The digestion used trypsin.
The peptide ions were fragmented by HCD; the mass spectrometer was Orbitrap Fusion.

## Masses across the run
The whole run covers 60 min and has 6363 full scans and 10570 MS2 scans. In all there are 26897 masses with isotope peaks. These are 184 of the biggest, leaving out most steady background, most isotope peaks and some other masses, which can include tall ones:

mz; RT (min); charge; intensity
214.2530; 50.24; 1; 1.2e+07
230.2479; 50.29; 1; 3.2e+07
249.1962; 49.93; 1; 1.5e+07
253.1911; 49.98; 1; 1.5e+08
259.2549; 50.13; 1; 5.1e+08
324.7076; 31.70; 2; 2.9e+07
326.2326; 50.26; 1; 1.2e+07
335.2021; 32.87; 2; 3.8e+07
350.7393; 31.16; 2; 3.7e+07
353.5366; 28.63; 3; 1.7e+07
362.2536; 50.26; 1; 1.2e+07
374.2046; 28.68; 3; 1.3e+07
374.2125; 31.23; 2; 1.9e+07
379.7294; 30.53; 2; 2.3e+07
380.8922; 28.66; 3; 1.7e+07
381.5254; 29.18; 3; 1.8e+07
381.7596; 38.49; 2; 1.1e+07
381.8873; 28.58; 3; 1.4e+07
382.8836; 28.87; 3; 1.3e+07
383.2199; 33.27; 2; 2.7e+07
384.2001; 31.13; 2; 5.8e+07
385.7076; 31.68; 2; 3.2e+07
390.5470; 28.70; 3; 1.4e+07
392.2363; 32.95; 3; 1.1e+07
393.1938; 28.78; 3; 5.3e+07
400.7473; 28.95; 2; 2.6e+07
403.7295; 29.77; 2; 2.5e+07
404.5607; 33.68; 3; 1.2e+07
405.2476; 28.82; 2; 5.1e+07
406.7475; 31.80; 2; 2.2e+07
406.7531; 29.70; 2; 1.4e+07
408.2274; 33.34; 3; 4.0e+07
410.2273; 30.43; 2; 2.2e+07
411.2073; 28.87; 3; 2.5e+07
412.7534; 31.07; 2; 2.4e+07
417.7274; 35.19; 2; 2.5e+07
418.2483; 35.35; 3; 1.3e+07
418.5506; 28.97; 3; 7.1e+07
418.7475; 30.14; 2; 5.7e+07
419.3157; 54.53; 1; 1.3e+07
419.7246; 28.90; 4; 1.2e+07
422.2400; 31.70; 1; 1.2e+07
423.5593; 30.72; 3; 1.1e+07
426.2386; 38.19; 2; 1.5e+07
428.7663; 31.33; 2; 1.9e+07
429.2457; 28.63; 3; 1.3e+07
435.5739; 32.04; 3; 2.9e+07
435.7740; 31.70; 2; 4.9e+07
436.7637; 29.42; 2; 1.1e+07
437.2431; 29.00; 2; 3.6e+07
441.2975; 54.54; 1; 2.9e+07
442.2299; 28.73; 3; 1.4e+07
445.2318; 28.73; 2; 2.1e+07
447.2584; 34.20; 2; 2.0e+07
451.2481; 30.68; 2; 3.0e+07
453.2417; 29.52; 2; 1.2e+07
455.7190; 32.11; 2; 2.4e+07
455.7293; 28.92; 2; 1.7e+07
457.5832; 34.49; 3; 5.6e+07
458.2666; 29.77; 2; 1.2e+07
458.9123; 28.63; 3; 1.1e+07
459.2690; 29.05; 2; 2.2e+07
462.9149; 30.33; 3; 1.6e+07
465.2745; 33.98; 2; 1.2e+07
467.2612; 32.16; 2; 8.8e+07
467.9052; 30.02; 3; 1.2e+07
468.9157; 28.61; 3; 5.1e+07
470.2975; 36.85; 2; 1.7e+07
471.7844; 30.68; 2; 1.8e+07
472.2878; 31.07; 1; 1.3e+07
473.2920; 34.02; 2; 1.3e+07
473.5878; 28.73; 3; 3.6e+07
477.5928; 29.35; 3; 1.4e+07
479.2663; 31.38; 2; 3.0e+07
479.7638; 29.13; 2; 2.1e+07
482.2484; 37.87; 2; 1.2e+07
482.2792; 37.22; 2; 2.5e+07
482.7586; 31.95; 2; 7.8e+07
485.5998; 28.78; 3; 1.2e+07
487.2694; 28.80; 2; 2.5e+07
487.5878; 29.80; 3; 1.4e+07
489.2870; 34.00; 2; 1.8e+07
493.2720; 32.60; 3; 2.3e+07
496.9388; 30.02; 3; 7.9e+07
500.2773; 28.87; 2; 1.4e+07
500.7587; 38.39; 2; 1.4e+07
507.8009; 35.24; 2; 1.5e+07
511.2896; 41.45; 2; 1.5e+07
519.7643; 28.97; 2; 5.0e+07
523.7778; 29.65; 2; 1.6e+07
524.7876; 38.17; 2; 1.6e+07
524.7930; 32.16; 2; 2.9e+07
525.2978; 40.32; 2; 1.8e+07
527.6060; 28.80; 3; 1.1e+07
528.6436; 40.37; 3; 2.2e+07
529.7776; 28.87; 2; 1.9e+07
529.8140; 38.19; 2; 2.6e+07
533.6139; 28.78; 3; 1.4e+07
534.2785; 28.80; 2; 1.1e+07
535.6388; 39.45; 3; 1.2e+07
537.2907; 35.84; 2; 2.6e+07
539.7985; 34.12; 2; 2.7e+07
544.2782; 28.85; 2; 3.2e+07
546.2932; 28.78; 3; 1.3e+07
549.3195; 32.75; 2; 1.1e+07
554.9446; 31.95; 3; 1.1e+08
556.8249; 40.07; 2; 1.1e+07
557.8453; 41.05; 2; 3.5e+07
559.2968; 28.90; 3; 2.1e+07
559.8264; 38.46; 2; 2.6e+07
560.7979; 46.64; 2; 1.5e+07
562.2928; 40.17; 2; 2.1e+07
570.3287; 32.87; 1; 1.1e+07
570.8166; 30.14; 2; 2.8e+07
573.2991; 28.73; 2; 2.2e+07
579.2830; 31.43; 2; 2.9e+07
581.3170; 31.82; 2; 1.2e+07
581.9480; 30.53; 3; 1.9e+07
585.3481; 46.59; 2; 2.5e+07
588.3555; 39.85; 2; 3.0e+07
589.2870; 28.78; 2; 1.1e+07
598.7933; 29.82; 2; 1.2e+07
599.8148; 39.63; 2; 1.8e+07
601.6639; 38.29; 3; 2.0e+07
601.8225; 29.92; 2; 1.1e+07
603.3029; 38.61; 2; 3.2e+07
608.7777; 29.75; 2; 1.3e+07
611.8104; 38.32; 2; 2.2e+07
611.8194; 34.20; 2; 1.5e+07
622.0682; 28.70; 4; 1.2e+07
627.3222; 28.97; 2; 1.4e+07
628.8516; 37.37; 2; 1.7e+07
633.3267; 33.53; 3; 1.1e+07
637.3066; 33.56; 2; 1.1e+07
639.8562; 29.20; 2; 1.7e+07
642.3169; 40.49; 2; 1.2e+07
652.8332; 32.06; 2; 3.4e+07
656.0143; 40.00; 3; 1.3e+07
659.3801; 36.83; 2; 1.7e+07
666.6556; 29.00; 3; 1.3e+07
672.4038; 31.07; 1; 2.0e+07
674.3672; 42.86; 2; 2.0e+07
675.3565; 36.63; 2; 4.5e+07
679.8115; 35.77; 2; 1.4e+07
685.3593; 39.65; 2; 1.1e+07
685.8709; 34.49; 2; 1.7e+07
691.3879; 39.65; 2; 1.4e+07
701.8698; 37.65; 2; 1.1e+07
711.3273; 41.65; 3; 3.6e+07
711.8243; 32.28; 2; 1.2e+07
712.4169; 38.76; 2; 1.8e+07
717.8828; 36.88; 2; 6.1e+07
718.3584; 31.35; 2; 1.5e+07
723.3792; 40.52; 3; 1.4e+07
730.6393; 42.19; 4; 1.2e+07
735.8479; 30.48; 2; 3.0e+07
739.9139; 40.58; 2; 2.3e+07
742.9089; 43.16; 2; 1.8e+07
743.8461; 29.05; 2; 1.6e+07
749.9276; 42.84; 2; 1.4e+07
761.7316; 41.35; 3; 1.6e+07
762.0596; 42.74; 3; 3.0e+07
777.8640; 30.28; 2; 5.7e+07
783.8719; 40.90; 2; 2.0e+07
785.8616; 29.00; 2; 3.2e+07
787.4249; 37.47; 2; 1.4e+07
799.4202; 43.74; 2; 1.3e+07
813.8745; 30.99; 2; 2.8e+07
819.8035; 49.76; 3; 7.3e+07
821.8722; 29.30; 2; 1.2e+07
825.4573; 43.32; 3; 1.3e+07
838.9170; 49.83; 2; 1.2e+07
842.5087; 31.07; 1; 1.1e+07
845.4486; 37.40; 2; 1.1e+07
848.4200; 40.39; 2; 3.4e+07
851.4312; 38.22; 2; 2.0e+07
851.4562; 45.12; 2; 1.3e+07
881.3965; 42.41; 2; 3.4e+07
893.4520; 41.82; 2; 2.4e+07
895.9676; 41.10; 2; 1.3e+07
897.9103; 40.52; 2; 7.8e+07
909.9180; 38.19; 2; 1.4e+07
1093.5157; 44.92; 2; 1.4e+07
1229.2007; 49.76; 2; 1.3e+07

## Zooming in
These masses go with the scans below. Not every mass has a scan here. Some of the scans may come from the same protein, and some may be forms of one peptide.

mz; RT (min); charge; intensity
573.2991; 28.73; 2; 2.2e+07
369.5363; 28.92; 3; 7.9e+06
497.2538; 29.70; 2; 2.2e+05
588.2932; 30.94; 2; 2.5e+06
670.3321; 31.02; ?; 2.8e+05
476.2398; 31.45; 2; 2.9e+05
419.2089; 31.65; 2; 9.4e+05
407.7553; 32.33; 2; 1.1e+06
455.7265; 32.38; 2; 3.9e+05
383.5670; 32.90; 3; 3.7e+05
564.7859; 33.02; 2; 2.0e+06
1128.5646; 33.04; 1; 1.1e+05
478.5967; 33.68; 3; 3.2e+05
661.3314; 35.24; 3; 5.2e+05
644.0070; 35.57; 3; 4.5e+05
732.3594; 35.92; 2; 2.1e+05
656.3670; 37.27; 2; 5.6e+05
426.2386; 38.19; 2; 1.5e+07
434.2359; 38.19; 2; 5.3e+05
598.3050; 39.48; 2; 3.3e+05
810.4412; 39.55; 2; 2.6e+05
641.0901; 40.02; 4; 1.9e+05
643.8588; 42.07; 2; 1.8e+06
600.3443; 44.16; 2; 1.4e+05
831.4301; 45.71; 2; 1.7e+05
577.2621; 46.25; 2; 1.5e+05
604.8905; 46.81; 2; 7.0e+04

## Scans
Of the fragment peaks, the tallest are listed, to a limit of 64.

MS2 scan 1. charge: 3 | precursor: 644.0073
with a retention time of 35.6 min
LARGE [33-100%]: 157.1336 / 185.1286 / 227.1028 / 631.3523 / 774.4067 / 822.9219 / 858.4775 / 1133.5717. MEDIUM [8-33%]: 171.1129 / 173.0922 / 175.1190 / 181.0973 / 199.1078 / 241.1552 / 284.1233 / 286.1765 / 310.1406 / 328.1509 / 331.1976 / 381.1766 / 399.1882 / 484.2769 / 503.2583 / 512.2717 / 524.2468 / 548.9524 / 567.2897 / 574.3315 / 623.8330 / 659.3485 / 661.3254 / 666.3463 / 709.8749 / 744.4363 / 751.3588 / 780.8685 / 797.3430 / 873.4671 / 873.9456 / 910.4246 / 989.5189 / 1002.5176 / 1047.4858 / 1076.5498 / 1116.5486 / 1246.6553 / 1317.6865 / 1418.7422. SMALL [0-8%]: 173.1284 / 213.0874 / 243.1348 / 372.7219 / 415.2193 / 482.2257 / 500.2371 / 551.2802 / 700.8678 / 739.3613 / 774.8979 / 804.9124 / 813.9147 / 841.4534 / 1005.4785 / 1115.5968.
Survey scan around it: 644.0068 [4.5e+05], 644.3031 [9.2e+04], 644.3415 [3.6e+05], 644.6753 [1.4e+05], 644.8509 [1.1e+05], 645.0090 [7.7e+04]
Leading candidate: LATPETALGSMNIGSRPSK
Confidence: 99%
Annotated peaks:
* 331.1976 = y3
* 574.3315 = y5
* 631.3523 = y6
* 744.4363 = y7
* 372.7219 = y7^2
* 858.4775 = y8
* 989.5189 = y9
* 1076.5498 = y10
* 1133.5717 = y11
* 567.2897 = y11^2
* 1246.6553 = y12
* 623.8330 = y12^2
* 1317.6865 = y13
* 659.3485 = y13^2
* 1418.7422 = y14
* 709.8749 = y14^2
* 822.9219 = y16^2
* 548.9524 = y16^3
* 185.1286 = b2
* 286.1765 = b3
* 512.2717 = b5
* 841.4534 = y8-NH3
* 1116.5486 = y11-NH3
* 700.8678 = y14-H2O^2
* 813.9147 = y16-H2O^2
* 666.3463 = b7-H2O
* 157.1336 = a2
* 484.2769 = a5
* 171.1129 = int. LG
* 173.0922 = int. AT
* 181.0973 = int. TP-H2O
* 199.1078 = int. TP
* 227.1028 = int. PE
* 310.1406 = int. TPE-H2O
* 328.1509 = int. TPE
* 399.1882 = int. ATPE
* 415.2193 = int. ETAL

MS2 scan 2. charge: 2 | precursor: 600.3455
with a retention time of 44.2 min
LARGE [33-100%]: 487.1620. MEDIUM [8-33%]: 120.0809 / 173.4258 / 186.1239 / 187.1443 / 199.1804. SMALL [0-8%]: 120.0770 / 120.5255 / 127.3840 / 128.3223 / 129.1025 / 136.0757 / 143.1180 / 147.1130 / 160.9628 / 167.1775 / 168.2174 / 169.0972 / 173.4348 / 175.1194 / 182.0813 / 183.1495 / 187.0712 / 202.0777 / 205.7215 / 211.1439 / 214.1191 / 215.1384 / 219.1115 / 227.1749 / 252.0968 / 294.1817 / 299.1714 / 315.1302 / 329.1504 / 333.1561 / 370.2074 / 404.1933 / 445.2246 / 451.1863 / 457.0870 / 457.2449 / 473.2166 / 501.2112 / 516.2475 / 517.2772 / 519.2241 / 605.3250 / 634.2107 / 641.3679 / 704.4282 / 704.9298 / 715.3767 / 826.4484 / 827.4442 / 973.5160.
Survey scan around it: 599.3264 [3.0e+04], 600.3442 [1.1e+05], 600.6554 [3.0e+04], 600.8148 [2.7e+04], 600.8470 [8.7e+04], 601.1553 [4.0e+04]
Leading candidate: LIFANALYFK
Confidence: 85%
Annotated peaks:
* 147.1130 = y1
* 294.1817 = y2
* 457.2449 = y3
* 641.3679 = y5
* 826.4484 = y7
* 973.5160 = y8
* 227.1749 = b2
* 129.1025 = y1-H2O
* 199.1804 = a2
* 299.1714 = int. NAL
* 333.1561 = int. FAN
* 370.2074 = int. ANAL
* 404.1933 = int. FANA
* 120.0809 = imm(F)
* 136.0757 = imm(Y)

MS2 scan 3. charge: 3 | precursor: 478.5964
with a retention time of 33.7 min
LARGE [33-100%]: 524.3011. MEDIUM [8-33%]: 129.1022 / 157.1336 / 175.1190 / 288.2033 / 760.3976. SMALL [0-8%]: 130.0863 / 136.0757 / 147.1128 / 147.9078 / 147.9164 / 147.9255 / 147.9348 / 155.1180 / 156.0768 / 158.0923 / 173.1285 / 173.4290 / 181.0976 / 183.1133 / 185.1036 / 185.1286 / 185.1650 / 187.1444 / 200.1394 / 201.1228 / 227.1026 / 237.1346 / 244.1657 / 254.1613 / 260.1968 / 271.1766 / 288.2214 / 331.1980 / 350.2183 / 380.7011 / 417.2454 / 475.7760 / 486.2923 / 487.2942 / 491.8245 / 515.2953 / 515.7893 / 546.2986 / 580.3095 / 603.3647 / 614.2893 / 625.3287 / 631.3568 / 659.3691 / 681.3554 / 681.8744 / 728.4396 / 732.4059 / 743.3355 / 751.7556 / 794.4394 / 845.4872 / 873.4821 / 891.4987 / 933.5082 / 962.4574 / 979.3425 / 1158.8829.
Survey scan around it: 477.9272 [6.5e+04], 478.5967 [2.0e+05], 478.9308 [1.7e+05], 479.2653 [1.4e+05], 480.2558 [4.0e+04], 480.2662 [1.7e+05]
Leading candidate: ALSDPRLTYEIR
Confidence: 99%
Annotated peaks:
* 175.1190 = y1
* 288.2033 = y2
* 417.2454 = y3
* 580.3095 = y4
* 681.3554 = y5
* 794.4394 = y6
* 475.7760 = y7^2
* 524.3011 = y8^2
* 625.3287 = y10^2
* 681.8744 = y11^2
* 185.1286 = b2
* 158.0923 = y1-NH3
* 271.1766 = y2-NH3
* 933.5082 = y7-NH3
* 515.2953 = y8-H2O^2
* 515.7893 = y8-NH3^2
* 157.1336 = a2
* 244.1657 = a3
* 173.1285 = int. LS-CO
* 183.1133 = int. LS-H2O
* 201.1228 = int. LS
* 254.1613 = int. PR
* 631.3568 = int. PRLTY
* 760.3976 = int. PRLTYE
* 136.0757 = imm(Y)

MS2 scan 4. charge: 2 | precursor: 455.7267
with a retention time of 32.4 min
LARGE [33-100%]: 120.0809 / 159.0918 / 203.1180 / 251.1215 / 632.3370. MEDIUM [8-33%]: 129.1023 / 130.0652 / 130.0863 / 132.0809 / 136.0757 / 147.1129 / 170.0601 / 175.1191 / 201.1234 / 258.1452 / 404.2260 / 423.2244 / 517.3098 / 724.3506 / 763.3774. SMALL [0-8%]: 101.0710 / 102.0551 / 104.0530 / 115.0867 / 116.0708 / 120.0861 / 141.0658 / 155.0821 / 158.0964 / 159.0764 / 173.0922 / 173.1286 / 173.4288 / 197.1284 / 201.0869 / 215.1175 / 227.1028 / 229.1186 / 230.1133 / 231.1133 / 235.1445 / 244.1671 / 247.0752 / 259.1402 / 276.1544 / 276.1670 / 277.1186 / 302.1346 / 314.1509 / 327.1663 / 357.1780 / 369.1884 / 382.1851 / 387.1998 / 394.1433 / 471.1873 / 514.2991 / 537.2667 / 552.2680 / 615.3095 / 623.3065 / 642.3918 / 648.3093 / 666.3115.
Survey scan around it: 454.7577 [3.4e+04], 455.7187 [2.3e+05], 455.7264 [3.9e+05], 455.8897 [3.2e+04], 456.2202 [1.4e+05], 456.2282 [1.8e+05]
Leading candidate: FMDIQTR
Confidence: 98%
Annotated peaks:
* 175.1191 = y1
* 276.1670 = y2
* 404.2260 = y3
* 517.3098 = y4
* 632.3370 = y5
* 763.3774 = y6
* 394.1433 = b3
* 259.1402 = y2-NH3
* 387.1998 = y3-NH3
* 615.3095 = y5-NH3
* 251.1215 = a2
* 201.1234 = int. DI-CO
* 229.1186 = int. DI
* 230.1133 = int. QT
* 247.0752 = int. MD
* 357.1780 = int. DIQ
* 101.0710 = imm(Q)
* 104.0530 = imm(M)
* 120.0809 = imm(F)

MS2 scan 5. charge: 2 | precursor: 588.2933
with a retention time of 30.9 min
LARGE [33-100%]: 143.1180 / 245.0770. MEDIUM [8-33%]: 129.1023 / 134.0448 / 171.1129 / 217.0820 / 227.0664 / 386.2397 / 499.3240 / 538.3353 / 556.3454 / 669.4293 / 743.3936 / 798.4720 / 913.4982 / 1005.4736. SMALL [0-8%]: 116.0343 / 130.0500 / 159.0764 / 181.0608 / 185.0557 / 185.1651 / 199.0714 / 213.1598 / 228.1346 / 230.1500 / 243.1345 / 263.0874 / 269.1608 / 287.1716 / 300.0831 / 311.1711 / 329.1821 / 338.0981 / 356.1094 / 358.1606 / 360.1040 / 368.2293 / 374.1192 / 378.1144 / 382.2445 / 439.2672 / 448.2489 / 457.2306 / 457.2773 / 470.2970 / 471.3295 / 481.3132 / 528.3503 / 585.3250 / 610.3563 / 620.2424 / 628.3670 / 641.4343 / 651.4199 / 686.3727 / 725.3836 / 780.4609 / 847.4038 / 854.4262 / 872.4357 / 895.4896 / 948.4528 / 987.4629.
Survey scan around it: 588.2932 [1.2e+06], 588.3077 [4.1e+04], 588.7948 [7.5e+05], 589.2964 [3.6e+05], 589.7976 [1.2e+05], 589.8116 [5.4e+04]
Leading candidate: GLGTKVIEDED
Confidence: 99%
Annotated peaks:
* 134.0448 = y1
* 263.0874 = y2
* 378.1144 = y3
* 620.2424 = y5
* 847.4038 = y7
* 948.4528 = y8
* 1005.4736 = y9
* 171.1129 = b2
* 228.1346 = b3
* 329.1821 = b4
* 457.2773 = b5
* 556.3454 = b6
* 669.4293 = b7
* 798.4720 = b8
* 913.4982 = b9
* 116.0343 = y1-H2O
* 245.0770 = y2-H2O
* 360.1040 = y3-H2O
* 987.4629 = y9-H2O
* 311.1711 = b4-H2O
* 439.2672 = b5-H2O
* 538.3353 = b6-H2O
* 651.4199 = b7-H2O
* 780.4609 = b8-H2O
* 895.4896 = b9-H2O
* 448.2489 = b9-H2O^2
* 143.1180 = a2
* 528.3503 = a6
* 641.4343 = a7
* 159.0764 = int. GT
* 185.1651 = int. VI-CO
* 213.1598 = int. VI
* 230.1500 = int. TK
* 243.1345 = int. IE
* 269.1608 = int. GTK-H2O
* 287.1716 = int. GTK
* 356.1094 = int. EDE-H2O
* 358.1606 = int. IED
* 374.1192 = int. EDE
* 386.2397 = int. GTKV
* 457.2306 = int. VIED
* 470.2970 = int. KVIE

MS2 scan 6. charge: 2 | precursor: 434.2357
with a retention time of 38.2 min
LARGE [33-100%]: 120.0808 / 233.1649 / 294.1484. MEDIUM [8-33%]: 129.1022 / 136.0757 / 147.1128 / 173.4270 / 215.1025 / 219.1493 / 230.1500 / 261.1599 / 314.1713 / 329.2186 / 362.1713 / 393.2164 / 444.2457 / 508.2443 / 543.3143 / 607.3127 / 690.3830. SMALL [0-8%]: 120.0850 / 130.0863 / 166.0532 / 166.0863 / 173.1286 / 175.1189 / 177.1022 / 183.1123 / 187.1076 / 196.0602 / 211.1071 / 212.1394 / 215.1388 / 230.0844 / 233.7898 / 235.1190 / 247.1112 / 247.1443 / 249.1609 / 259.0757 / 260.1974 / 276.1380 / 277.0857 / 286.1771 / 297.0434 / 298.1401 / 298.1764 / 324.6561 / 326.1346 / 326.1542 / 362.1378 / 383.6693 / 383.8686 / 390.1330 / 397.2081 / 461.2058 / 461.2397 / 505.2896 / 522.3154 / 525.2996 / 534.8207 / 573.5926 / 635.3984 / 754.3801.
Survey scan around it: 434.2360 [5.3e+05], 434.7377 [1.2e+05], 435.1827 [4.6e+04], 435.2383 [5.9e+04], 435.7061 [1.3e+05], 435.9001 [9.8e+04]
Leading candidate: LFVDVM[Oxidation]K
Confidence: 99%
Annotated peaks:
* 147.1128 = y1
* 294.1484 = y2
* 393.2164 = y3
* 508.2443 = y4
* 607.3127 = y5
* 754.3801 = y6
* 261.1599 = b2
* 129.1022 = y1-H2O
* 130.0863 = y1-NH3
* 230.1500 = y2-CH4SO
* 276.1380 = y2-H2O
* 329.2186 = y3-CH4SO
* 444.2457 = y4-CH4SO
* 543.3143 = y5-CH4SO
* 690.3830 = y6-CH4SO
* 233.1649 = a2
* 187.1076 = int. VD-CO
* 215.1025 = int. VD
* 219.1493 = int. FV-CO
* 247.1112 = int. VM[Oxidation]
* 247.1443 = int. FV
* 314.1713 = int. VDV
* 362.1378 = int. DVM[Oxidation]
* 362.1713 = int. FVD
* 461.2058 = int. VDVM[Oxidation]
* 461.2397 = int. FVDV
* 120.0808 = imm(F)

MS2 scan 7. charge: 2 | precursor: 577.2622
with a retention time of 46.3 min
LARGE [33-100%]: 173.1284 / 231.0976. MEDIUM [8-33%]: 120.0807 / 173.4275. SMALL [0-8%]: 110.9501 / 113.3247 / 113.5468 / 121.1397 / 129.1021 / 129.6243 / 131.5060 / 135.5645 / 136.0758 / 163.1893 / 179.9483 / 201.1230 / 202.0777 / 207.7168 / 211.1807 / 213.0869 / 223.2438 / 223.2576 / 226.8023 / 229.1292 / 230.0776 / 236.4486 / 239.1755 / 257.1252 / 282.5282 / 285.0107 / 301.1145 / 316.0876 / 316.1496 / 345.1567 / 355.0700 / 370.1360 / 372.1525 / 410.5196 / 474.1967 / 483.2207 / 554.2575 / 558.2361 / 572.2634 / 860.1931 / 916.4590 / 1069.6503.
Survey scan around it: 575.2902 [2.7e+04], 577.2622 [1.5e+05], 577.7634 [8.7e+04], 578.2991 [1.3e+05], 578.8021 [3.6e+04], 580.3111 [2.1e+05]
Leading candidate: SIDGGAAFGFPD
Confidence: 65%
Annotated peaks:
* 231.0976 = y2
* 201.1230 = b2
* 316.1496 = b3
* 572.2634 = b7
* 213.0869 = y2-H2O
* 483.2207 = b6-H2O
* 554.2575 = b7-H2O
* 173.1284 = a2
* 230.0776 = int. DGG
* 257.1252 = int. GGAA
* 301.1145 = int. DGGA
* 120.0807 = imm(F)

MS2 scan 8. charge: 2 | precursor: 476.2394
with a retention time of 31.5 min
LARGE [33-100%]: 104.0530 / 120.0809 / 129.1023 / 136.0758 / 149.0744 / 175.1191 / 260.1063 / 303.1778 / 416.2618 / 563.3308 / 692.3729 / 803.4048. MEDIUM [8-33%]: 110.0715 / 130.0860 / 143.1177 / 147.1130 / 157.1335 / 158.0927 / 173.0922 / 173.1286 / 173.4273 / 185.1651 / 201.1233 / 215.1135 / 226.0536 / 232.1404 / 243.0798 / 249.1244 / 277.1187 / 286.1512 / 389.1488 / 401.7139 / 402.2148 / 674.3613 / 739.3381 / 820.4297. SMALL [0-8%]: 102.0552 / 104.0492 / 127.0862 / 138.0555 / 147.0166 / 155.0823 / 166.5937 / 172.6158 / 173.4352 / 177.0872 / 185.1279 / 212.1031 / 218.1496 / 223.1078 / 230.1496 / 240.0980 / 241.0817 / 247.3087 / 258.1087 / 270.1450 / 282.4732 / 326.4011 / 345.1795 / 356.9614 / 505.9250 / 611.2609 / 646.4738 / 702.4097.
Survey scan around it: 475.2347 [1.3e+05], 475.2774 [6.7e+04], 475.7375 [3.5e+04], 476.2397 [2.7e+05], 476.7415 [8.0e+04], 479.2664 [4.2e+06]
Leading candidate: MQEFIAGR
Confidence: 99%
Annotated peaks:
* 175.1191 = y1
* 232.1404 = y2
* 303.1778 = y3
* 416.2618 = y4
* 563.3308 = y5
* 692.3729 = y6
* 820.4297 = y7
* 260.1063 = b2
* 389.1488 = b3
* 158.0927 = y1-NH3
* 215.1135 = y2-NH3
* 286.1512 = y3-NH3
* 674.3613 = y6-H2O
* 803.4048 = y7-NH3
* 401.7139 = y7-H2O^2
* 243.0798 = b2-NH3
* 157.1335 = int. IA-CO
* 185.1279 = int. IA
* 240.0980 = int. QE-H2O
* 249.1244 = int. EF-CO
* 258.1087 = int. QE
* 277.1187 = int. EF
* 102.0552 = imm(E)
* 104.0530 = imm(M)
* 120.0809 = imm(F)

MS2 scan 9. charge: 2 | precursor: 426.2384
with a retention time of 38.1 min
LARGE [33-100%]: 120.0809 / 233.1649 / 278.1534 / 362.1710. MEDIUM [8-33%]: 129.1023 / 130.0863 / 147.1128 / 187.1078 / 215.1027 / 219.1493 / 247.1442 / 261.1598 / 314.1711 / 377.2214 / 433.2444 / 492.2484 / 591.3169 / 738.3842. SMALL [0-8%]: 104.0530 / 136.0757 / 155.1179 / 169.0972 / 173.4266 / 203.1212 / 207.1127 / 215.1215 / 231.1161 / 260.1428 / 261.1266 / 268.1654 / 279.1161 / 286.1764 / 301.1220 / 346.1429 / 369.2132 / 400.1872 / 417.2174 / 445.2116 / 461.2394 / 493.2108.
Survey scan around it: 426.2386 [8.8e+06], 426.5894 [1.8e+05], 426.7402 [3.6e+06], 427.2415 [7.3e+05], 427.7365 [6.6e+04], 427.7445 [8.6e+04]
Relative to scan 6, this peptide measures about 15.99 Da lighter. The peaks in common include scan 6's b2 and y1. Shifted by that mass: scan 6's y2 to 278.1534, y3 to 377.2214, y4 to 492.2484, y5 to 591.3169, y6 to 738.3842.
Leading candidate: LFVDVMK
Confidence: 99%
Annotated peaks:
* 147.1128 = y1
* 278.1534 = y2
* 377.2214 = y3
* 492.2484 = y4
* 591.3169 = y5
* 738.3842 = y6
* 261.1598 = b2
* 129.1023 = y1-H2O
* 130.0863 = y1-NH3
* 260.1428 = y2-H2O
* 261.1266 = y2-NH3
* 233.1649 = a2
* 187.1078 = int. VD-CO
* 203.1212 = int. VM-CO
* 215.1027 = int. VD
* 219.1493 = int. FV-CO
* 231.1161 = int. VM
* 247.1442 = int. FV
* 314.1711 = int. VDV
* 346.1429 = int. DVM
* 362.1710 = int. FVD
* 445.2116 = int. VDVM
* 461.2394 = int. FVDV
* 104.0530 = imm(M)
* 120.0809 = imm(F)

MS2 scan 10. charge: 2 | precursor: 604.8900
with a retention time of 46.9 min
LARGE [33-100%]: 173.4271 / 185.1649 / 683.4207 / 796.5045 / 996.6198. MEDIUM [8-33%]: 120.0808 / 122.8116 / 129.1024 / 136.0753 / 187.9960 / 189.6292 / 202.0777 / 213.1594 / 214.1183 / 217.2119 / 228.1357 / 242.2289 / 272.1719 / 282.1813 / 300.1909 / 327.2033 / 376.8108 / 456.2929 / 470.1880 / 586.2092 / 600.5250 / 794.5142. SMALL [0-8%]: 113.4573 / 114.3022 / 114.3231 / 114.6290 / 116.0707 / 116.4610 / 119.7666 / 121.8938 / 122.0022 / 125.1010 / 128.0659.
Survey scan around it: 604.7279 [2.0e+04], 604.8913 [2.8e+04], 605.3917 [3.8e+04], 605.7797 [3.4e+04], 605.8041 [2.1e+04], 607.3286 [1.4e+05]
Leading candidate: LVSILNLALPR
Confidence: 99%
Annotated peaks:
* 272.1719 = y2
* 456.2929 = y4
* 683.4207 = y6
* 796.5045 = y7
* 996.6198 = y9
* 213.1594 = b2
* 300.1909 = b3
* 282.1813 = b3-H2O
* 185.1649 = a2
* 228.1357 = int. LN

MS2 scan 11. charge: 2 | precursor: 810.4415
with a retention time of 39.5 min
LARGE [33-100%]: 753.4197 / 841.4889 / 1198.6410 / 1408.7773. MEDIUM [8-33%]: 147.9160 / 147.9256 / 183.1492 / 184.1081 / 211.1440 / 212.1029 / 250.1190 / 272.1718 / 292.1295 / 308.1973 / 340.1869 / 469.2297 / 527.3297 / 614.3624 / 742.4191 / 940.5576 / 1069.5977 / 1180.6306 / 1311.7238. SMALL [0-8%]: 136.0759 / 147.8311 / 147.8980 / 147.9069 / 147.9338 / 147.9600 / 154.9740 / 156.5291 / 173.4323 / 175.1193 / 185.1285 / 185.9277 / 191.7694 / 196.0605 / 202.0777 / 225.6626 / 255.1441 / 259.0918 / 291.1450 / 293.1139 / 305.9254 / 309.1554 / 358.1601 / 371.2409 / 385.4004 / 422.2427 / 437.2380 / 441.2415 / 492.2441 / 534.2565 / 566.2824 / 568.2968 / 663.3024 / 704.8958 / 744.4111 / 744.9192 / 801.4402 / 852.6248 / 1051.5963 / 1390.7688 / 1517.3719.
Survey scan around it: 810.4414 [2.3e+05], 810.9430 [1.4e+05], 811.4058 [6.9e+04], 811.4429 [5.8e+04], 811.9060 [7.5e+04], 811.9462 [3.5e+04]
Leading candidate: NPPIEEVVQSGVVPR
Confidence: 99%
Annotated peaks:
* 175.1193 = y1
* 272.1718 = y2
* 371.2409 = y3
* 527.3297 = y5
* 614.3624 = y6
* 742.4191 = y7
* 841.4889 = y8
* 940.5576 = y9
* 1069.5977 = y10
* 1198.6410 = y11
* 1311.7238 = y12
* 1408.7773 = y13
* 704.8958 = y13^2
* 753.4197 = y14^2
* 212.1029 = b2
* 309.1554 = b3
* 422.2427 = b4
* 255.1441 = y2-NH3
* 1051.5963 = y10-H2O
* 1180.6306 = y11-H2O
* 1390.7688 = y13-H2O
* 744.4111 = y14-H2O^2
* 291.1450 = b3-H2O
* 292.1295 = b3-NH3
* 534.2565 = b5-NH3
* 663.3024 = b6-NH3
* 184.1081 = a2
* 801.4402 = parent-H2O^2
* 183.1492 = int. PI-CO
* 211.1440 = int. PI
* 259.0918 = int. EE
* 308.1973 = int. PPI
* 340.1869 = int. PIE
* 358.1601 = int. EEV
* 437.2380 = int. PPIE
* 469.2297 = int. PIEE
* 566.2824 = int. PPIEE
* 568.2968 = int. PIEEV
* 744.9192 = y14-H2O^2 iso1

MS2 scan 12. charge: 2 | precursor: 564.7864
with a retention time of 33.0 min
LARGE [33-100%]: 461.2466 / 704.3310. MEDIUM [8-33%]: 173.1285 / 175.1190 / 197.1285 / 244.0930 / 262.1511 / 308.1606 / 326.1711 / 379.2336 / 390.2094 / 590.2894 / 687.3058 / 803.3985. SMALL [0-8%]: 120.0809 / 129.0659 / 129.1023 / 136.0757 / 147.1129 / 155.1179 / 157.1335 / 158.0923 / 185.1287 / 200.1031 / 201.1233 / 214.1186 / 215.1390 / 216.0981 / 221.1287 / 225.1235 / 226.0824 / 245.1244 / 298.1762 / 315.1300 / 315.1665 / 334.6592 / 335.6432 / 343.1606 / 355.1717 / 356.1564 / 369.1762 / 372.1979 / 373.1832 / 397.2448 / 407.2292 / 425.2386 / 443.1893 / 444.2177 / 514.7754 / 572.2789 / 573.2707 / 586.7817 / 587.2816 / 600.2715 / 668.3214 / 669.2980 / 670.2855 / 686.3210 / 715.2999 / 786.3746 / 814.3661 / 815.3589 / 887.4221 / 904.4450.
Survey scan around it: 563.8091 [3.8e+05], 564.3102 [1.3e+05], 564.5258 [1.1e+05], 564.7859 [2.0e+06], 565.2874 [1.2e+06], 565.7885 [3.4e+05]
Leading candidate: [Gln->pyro-Glu]-QITVNEAQSR
Confidence: 99%
Annotated peaks:
* 175.1190 = y1
* 262.1511 = y2
* 390.2094 = y3
* 461.2466 = y4
* 590.2894 = y5
* 704.3310 = y6
* 803.3985 = y7
* 904.4450 = y8
* 225.1235 = b2
* 326.1711 = b3
* 425.2386 = b4
* 668.3214 = b6
* 158.0923 = y1-NH3
* 245.1244 = y2-NH3
* 372.1979 = y3-H2O
* 373.1832 = y3-NH3
* 444.2177 = y4-NH3
* 572.2789 = y5-H2O
* 686.3210 = y6-H2O
* 687.3058 = y6-NH3
* 786.3746 = y7-NH3
* 887.4221 = y8-NH3
* 308.1606 = b3-H2O
* 407.2292 = b4-H2O
* 197.1285 = a2
* 298.1762 = a3
* 397.2448 = a4
* 173.1285 = int. TV-CO
* 200.1031 = int. AQ
* 201.1233 = int. TV
* 214.1186 = int. VN
* 215.1390 = int. IT
* 216.0981 = int. QS
* 226.0824 = int. NE-H2O
* 244.0930 = int. NE
* 315.1300 = int. NEA
* 315.1665 = int. TVN
* 343.1606 = int. VNE
* 443.1893 = int. NEAQ

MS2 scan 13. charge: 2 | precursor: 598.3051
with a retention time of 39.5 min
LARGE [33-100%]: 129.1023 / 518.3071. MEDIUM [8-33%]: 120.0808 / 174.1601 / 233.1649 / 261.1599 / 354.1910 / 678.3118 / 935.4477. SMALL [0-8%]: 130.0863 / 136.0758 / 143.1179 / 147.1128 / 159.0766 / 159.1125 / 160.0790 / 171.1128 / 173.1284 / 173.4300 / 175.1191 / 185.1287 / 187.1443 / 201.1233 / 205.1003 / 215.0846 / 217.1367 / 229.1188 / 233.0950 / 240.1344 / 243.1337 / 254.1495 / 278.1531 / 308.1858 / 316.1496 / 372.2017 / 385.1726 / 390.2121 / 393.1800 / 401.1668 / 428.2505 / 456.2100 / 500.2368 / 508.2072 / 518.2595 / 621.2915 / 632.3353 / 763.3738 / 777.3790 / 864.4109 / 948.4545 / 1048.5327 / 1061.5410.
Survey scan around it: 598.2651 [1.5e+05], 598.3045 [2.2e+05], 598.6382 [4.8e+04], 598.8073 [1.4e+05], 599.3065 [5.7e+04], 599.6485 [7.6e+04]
Leading candidate: FLASVGLDDMK
Confidence: 99%
Annotated peaks:
* 147.1128 = y1
* 278.1531 = y2
* 393.1800 = y3
* 508.2072 = y4
* 621.2915 = y5
* 678.3118 = y6
* 777.3790 = y7
* 864.4109 = y8
* 935.4477 = y9
* 1048.5327 = y10
* 261.1599 = b2
* 129.1023 = y1-H2O
* 130.0863 = y1-NH3
* 233.1649 = a2
* 143.1179 = int. GL-CO
* 159.0766 = int. AS
* 171.1128 = int. GL
* 185.1287 = int. LA
* 201.1233 = int. LD-CO
* 229.1188 = int. LD
* 401.1668 = int. GLDD
* 120.0808 = imm(F)

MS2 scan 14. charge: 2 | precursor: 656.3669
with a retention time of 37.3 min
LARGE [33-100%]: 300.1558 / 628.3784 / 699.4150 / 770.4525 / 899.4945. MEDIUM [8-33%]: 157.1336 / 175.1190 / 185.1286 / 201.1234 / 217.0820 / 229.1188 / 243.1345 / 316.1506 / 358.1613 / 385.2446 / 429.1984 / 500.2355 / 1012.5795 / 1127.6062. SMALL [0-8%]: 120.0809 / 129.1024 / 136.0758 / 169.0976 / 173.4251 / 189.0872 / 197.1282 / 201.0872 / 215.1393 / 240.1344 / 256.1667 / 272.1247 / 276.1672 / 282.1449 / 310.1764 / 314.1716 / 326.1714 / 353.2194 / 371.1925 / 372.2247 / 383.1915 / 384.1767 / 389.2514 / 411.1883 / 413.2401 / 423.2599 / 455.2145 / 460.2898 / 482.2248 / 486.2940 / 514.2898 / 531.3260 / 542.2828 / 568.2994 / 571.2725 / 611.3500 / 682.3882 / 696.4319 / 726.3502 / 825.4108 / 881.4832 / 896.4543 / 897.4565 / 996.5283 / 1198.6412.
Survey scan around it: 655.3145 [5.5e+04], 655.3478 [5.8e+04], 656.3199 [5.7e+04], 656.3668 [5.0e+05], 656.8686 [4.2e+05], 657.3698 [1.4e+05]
Leading candidate: LADLEAAPAALTR
Confidence: 99%
Annotated peaks:
* 175.1190 = y1
* 276.1672 = y2
* 389.2514 = y3
* 460.2898 = y4
* 531.3260 = y5
* 628.3784 = y6
* 699.4150 = y7
* 770.4525 = y8
* 899.4945 = y9
* 1012.5795 = y10
* 1127.6062 = y11
* 1198.6412 = y12
* 185.1286 = b2
* 300.1558 = b3
* 413.2401 = b4
* 542.2828 = b5
* 372.2247 = y3-NH3
* 611.3500 = y6-NH3
* 682.3882 = y7-NH3
* 881.4832 = y9-H2O
* 282.1449 = b3-H2O
* 157.1336 = a2
* 385.2446 = a4
* 514.2898 = a5
* 169.0976 = int. AP
* 197.1282 = int. LT-H2O
* 201.0872 = int. EA
* 201.1234 = int. DL-CO
* 215.1393 = int. LT
* 229.1188 = int. DL
* 240.1344 = int. AAP
* 243.1345 = int. LE
* 256.1667 = int. AAL
* 272.1247 = int. EAA
* 314.1716 = int. LEA
* 353.2194 = int. PAAL
* 358.1613 = int. DLE
* 429.1984 = int. ADLE

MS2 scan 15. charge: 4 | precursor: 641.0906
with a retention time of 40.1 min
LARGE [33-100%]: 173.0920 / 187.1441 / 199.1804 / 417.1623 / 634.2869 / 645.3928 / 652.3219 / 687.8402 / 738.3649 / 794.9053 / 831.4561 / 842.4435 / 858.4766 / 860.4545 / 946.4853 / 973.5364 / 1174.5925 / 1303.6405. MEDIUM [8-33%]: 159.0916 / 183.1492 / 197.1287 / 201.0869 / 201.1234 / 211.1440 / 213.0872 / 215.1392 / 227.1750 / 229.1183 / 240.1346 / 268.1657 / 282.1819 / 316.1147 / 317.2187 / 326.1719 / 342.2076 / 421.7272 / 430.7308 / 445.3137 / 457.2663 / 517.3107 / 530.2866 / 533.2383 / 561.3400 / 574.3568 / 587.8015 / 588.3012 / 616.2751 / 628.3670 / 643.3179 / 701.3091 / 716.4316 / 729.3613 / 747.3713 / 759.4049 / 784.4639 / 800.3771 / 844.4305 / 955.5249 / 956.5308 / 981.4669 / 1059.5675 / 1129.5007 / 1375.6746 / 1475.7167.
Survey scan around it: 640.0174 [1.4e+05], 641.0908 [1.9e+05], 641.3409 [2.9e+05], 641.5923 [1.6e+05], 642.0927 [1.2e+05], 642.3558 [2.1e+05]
Leading candidate: ILKESGMTIITAEDLDDAAEKAVK
Confidence: 99%
Annotated peaks:
* 317.2187 = y3
* 445.3137 = y4
* 574.3568 = y5
* 645.3928 = y6
* 716.4316 = y7
* 831.4561 = y8
* 946.4853 = y9
* 1059.5675 = y10
* 530.2866 = y10^2
* 1174.5925 = y11
* 587.8015 = y11^2
* 1303.6405 = y12
* 652.3219 = y12^2
* 687.8402 = y13^2
* 1475.7167 = y14
* 738.3649 = y14^2
* 794.9053 = y15^2
* 227.1750 = b2
* 628.3670 = b6
* 759.4049 = b7
* 860.4545 = b8
* 430.7308 = b8^2
* 973.5364 = b9
* 643.3179 = y12-H2O^2
* 729.3613 = y14-H2O^2
* 842.4435 = b8-H2O
* 421.7272 = b8-H2O^2
* 955.5249 = b9-H2O
* 199.1804 = a2
* 173.0920 = int. TA
* 187.1441 = int. TI-CO
* 197.1287 = int. TI-H2O
* 201.0869 = int. AE
* 201.1234 = int. DL-CO
* 215.1392 = int. TI
* 229.1183 = int. DL
* 316.1147 = int. AED
* 417.1623 = int. TAED
* 956.5308 = b9-H2O iso1

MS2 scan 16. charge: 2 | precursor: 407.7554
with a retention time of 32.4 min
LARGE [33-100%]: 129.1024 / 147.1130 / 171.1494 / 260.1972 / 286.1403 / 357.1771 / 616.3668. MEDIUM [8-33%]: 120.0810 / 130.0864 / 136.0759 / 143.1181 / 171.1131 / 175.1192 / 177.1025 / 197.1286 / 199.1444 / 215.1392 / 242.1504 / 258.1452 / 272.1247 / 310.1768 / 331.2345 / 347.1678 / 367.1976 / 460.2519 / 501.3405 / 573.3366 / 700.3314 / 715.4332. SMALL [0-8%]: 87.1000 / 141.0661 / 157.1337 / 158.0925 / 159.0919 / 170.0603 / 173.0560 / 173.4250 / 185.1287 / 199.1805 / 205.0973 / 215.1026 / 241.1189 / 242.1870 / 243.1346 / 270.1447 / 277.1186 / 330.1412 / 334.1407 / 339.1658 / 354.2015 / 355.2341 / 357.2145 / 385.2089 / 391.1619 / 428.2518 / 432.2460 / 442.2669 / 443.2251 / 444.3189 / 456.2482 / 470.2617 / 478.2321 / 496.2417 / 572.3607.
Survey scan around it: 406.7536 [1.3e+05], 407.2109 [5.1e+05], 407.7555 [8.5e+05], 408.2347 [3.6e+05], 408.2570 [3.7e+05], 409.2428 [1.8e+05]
Leading candidate: VVDGLALK
Confidence: 98%
Annotated peaks:
* 147.1130 = y1
* 260.1972 = y2
* 331.2345 = y3
* 444.3189 = y4
* 501.3405 = y5
* 616.3668 = y6
* 715.4332 = y7
* 199.1444 = b2
* 129.1024 = y1-H2O
* 130.0864 = y1-NH3
* 242.1870 = y2-H2O
* 171.1494 = a2
* 242.1504 = int. GLA
* 272.1247 = int. VDG
* 286.1403 = int. DGL
* 355.2341 = int. GLAL
* 357.1771 = int. DGLA
* 385.2089 = int. VDGL

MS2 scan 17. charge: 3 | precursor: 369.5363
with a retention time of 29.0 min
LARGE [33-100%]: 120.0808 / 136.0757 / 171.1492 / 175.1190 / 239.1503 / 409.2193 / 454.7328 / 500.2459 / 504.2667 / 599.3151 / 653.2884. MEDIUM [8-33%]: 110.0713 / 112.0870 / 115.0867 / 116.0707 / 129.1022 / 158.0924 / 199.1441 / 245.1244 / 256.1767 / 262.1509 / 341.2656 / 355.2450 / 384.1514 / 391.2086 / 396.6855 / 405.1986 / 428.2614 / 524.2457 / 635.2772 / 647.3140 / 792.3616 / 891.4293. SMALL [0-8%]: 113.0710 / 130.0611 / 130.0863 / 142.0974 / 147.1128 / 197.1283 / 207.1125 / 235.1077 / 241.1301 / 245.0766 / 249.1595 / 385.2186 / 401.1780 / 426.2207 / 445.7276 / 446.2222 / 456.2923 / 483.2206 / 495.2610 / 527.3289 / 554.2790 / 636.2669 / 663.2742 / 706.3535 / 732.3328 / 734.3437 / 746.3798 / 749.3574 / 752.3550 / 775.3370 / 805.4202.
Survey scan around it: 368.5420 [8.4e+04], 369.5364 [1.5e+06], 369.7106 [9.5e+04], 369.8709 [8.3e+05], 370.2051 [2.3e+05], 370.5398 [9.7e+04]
Leading candidate: VVVREDFSR
Confidence: 99%
Annotated peaks:
* 175.1190 = y1
* 262.1509 = y2
* 409.2193 = y3
* 524.2457 = y4
* 653.2884 = y5
* 405.1986 = y6^2
* 454.7328 = y7^2
* 504.2667 = y8^2
* 199.1441 = b2
* 158.0924 = y1-NH3
* 245.1244 = y2-NH3
* 391.2086 = y3-H2O
* 635.2772 = y5-H2O
* 636.2669 = y5-NH3
* 792.3616 = y6-NH3
* 396.6855 = y6-NH3^2
* 891.4293 = y7-NH3
* 445.7276 = y7-H2O^2
* 446.2222 = y7-NH3^2
* 495.2610 = y8-H2O^2
* 171.1492 = a2
* 207.1125 = int. FS-CO
* 235.1077 = int. FS
* 245.0766 = int. ED
* 256.1767 = int. VR
* 355.2450 = int. VVR
* 385.2186 = int. VRE
* 401.1780 = int. RED
* 500.2459 = int. VRED
* 112.0870 = imm(R-NH3)
* 120.0808 = imm(F)

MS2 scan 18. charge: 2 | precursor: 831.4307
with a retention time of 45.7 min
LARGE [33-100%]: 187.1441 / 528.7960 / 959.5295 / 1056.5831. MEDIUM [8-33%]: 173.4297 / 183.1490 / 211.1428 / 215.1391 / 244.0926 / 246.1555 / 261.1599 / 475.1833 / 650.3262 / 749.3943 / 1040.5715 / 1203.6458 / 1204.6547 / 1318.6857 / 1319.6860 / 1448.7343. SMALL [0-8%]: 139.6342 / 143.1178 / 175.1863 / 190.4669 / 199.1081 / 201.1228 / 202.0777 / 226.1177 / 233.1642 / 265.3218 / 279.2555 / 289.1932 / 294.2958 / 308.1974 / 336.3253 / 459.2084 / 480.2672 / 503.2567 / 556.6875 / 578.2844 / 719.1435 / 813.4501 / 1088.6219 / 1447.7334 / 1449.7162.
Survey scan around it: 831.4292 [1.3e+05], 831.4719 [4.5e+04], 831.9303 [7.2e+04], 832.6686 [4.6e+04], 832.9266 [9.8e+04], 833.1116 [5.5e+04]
Leading candidate: TIEDFPPIVFAGEAR
Confidence: 99%
Annotated peaks:
* 246.1555 = y2
* 503.2567 = y5
* 650.3262 = y6
* 749.3943 = y7
* 959.5295 = y9
* 480.2672 = y9^2
* 1056.5831 = y10
* 528.7960 = y10^2
* 1203.6458 = y11
* 1318.6857 = y12
* 1447.7334 = y13
* 215.1391 = b2
* 459.2084 = b4
* 187.1441 = a2
* 183.1490 = int. PI-CO
* 211.1428 = int. PI
* 308.1974 = int. PPI
* 1448.7343 = y13 iso1

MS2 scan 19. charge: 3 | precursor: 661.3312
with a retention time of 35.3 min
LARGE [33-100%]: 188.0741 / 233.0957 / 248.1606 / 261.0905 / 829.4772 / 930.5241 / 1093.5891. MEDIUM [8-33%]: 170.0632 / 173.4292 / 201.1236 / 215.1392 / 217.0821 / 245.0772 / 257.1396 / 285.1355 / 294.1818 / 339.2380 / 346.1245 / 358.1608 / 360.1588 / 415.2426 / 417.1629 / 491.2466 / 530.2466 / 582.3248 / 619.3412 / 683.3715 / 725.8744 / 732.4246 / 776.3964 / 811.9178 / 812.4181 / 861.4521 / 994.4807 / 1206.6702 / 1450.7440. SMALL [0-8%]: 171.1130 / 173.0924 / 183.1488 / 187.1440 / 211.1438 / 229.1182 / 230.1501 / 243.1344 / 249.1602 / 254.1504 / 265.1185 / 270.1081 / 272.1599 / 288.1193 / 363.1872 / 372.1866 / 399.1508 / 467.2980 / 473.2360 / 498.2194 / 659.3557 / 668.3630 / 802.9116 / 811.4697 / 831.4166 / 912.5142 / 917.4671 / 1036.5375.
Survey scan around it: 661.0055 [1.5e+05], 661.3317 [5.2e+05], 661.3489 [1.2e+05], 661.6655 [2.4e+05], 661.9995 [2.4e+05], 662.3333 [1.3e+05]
Leading candidate: MEVATDELYTPIKQDTK
Confidence: 99%
Annotated peaks:
* 248.1606 = y2
* 363.1872 = y3
* 491.2466 = y4
* 619.3412 = y5
* 732.4246 = y6
* 829.4772 = y7
* 415.2426 = y7^2
* 930.5241 = y8
* 1093.5891 = y9
* 1206.6702 = y10
* 668.3630 = y11^2
* 1450.7440 = y12
* 725.8744 = y12^2
* 776.3964 = y13^2
* 811.9178 = y14^2
* 861.4521 = y15^2
* 261.0905 = b2
* 360.1588 = b3
* 230.1501 = y2-H2O
* 173.0924 = y3-H2O^2
* 473.2360 = y4-H2O
* 811.4697 = y7-H2O
* 912.5142 = y8-H2O
* 659.3557 = y11-H2O^2
* 802.9116 = y14-H2O^2
* 917.4671 = y16-NH3^2
* 233.0957 = a2
* 171.1130 = int. VA
* 183.1488 = int. PI-CO
* 201.1236 = int. EV-CO
* 211.1438 = int. PI
* 215.1392 = int. EL-CO
* 217.0821 = int. TD
* 229.1182 = int. EV
* 243.1344 = int. EL
* 245.0772 = int. DE
* 254.1504 = int. VAT-H2O
* 265.1185 = int. YT
* 270.1081 = int. ATD-H2O
* 272.1599 = int. VAT
* 288.1193 = int. ATD
* 339.2380 = int. PIK
* 346.1245 = int. TDE
* 358.1608 = int. DEL
* 372.1866 = int. KQD
* 417.1629 = int. ATDE
* 467.2980 = int. PIKQ
* 582.3248 = int. PIKQD
* 683.3715 = int. PIKQDT
* 812.4181 = y14^2 iso1

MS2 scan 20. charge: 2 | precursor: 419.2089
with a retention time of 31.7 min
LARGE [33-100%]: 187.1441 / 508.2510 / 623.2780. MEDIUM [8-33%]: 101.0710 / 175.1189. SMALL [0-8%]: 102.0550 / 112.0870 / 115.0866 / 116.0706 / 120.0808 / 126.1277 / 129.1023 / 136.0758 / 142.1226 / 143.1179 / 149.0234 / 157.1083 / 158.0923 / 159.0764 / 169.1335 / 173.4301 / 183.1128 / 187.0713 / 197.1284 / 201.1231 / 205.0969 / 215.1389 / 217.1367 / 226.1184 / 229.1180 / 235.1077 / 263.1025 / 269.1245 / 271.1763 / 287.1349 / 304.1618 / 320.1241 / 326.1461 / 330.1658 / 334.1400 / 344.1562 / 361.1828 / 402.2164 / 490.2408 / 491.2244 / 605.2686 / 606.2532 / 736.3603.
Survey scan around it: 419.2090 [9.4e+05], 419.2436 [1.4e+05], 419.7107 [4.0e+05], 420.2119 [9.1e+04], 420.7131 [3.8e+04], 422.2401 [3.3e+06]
Leading candidate: TLDFGER
Confidence: 99%
Annotated peaks:
* 175.1189 = y1
* 304.1618 = y2
* 361.1828 = y3
* 508.2510 = y4
* 623.2780 = y5
* 736.3603 = y6
* 215.1389 = b2
* 330.1658 = b3
* 157.1083 = y1-H2O
* 158.0923 = y1-NH3
* 287.1349 = y2-NH3
* 344.1562 = y3-NH3
* 490.2408 = y4-H2O
* 491.2244 = y4-NH3
* 605.2686 = y5-H2O
* 606.2532 = y5-NH3
* 197.1284 = b2-H2O
* 187.1441 = a2
* 159.0764 = int. GE-CO
* 187.0713 = int. GE
* 201.1231 = int. LD-CO
* 205.0969 = int. FG
* 229.1180 = int. LD
* 235.1077 = int. DF-CO
* 263.1025 = int. DF
* 320.1241 = int. DFG
* 334.1400 = int. FGE
* 102.0550 = imm(E)
* 112.0870 = imm(R-NH3)
* 120.0808 = imm(F)

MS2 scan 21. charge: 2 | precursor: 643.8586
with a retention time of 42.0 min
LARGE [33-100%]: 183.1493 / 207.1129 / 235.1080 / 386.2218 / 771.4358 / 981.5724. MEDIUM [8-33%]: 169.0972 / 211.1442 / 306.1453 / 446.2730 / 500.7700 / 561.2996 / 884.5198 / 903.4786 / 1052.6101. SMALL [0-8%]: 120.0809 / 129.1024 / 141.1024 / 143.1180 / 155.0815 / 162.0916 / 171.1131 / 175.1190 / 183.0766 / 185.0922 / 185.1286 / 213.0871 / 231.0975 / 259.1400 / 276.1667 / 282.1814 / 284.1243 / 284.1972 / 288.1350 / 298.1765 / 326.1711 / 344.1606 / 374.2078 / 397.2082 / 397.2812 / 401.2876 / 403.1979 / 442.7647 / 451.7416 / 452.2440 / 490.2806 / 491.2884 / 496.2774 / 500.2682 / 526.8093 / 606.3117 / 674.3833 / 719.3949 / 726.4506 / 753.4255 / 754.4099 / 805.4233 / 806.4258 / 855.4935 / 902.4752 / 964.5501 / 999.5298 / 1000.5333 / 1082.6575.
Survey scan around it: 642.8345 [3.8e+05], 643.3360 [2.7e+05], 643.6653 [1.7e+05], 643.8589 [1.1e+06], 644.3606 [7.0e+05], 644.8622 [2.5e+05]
Leading candidate: SFAPLPLDAVTR
Confidence: 99%
Annotated peaks:
* 175.1190 = y1
* 276.1667 = y2
* 446.2730 = y4
* 561.2996 = y5
* 674.3833 = y6
* 771.4358 = y7
* 386.2218 = y7^2
* 884.5198 = y8
* 442.7647 = y8^2
* 981.5724 = y9
* 491.2884 = y9^2
* 1052.6101 = y10
* 526.8093 = y10^2
* 235.1080 = b2
* 306.1453 = b3
* 403.1979 = b4
* 259.1400 = y2-NH3
* 753.4255 = y7-H2O
* 754.4099 = y7-NH3
* 964.5501 = y9-NH3
* 288.1350 = b3-H2O
* 207.1129 = a2
* 141.1024 = int. AP-CO
* 143.1180 = int. AV-CO
* 169.0972 = int. AP
* 171.1131 = int. AV
* 183.1493 = int. PL-CO
* 211.1442 = int. PL
* 282.1814 = int. APL
* 326.1711 = int. PLD
* 397.2082 = int. PLDA
* 496.2774 = int. PLDAV
* 120.0809 = imm(F)

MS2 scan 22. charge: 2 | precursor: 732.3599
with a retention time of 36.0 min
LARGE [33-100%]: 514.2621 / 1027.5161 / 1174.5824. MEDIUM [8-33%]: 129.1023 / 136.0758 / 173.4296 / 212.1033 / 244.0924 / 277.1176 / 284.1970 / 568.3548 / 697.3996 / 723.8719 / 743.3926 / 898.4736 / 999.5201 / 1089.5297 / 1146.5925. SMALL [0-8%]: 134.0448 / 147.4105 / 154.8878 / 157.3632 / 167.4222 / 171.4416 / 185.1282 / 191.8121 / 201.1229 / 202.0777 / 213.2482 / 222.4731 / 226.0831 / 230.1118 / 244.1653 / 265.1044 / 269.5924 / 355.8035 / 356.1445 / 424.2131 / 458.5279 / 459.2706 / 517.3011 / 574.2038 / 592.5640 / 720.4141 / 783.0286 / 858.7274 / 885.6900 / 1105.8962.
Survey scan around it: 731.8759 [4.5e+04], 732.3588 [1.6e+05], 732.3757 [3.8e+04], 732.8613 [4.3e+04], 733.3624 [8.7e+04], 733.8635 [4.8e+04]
Leading candidate: RALLNESNEFVGD
Confidence: 99%
Annotated peaks:
* 134.0448 = y1
* 568.3548 = b5
* 697.3996 = b6
* 898.4736 = b8
* 1027.5161 = b9
* 514.2621 = b9^2
* 1174.5824 = b10
* 999.5201 = a9
* 1146.5925 = a10
* 185.1282 = int. AL
* 226.0831 = int. NE-H2O
* 244.0924 = int. NE
* 277.1176 = int. EF

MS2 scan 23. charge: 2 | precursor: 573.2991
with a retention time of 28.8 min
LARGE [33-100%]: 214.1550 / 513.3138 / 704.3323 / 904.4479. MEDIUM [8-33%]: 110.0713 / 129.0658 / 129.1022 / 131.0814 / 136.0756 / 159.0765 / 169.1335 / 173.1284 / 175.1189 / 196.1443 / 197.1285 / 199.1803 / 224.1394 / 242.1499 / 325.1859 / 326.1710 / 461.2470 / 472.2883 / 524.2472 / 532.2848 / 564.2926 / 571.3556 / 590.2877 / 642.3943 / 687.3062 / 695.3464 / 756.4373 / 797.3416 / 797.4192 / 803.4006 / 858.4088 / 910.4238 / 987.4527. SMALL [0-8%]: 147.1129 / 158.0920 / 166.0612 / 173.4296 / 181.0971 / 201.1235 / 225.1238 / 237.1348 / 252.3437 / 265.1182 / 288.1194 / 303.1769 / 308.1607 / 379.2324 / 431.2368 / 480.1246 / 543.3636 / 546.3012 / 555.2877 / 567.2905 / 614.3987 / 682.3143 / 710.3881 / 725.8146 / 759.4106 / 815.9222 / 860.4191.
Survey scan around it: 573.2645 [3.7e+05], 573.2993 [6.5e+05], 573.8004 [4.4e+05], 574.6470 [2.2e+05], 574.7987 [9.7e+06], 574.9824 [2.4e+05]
Compared with scan 12, the neutral mass is about 17.03 Da heavier. Shared peaks include scan 12's y1, y4, y5, y6, y7 and y8. Shifted by that mass: that scan's b2 to 242.1499.
Leading candidate: QITVNEAQSR
Confidence: 99%
Annotated peaks:
* 175.1189 = y1
* 461.2470 = y4
* 590.2877 = y5
* 704.3323 = y6
* 803.4006 = y7
* 904.4479 = y8
* 242.1499 = b2
* 158.0920 = y1-NH3
* 687.3062 = y6-NH3
* 224.1394 = b2-H2O
* 225.1238 = b2-NH3
* 325.1859 = b3-H2O
* 326.1710 = b3-NH3
* 214.1550 = a2
* 564.2926 = parent-H2O^2
* 173.1284 = int. TV-CO
* 201.1235 = int. TV

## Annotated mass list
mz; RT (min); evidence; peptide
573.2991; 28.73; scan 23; QITVNEAQSR
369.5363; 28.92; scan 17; VVVREDFSR
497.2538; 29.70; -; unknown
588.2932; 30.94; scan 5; GLGTKVIEDED
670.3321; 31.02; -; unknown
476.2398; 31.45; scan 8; MQEFIAGR
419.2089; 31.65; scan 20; TLDFGER
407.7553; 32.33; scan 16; VVDGLALK
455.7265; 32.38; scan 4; FMDIQTR
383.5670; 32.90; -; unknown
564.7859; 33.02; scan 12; [Gln->pyro-Glu]-QITVNEAQSR
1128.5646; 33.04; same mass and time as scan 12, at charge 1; [Gln->pyro-Glu]-QITVNEAQSR
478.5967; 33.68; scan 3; ALSDPRLTYEIR
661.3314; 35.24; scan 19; MEVATDELYTPIKQDTK
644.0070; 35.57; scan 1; LATPETALGSMNIGSRPSK
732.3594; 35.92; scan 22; RALLNESNEFVGD
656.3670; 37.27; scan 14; LADLEAAPAALTR
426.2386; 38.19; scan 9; LFVDVMK
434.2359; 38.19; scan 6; LFVDVM[Oxidation]K
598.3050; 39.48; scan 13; FLASVGLDDMK
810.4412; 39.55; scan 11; NPPIEEVVQSGVVPR
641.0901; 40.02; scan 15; ILKESGMTIITAEDLDDAAEKAVK
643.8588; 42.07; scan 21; SFAPLPLDAVTR
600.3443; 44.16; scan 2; LIFANALYFK
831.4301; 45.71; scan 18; TIEDFPPIVFAGEAR
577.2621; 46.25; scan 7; SIDGGAAFGFPD (uncertain)
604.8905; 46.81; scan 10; LVSILNLALPR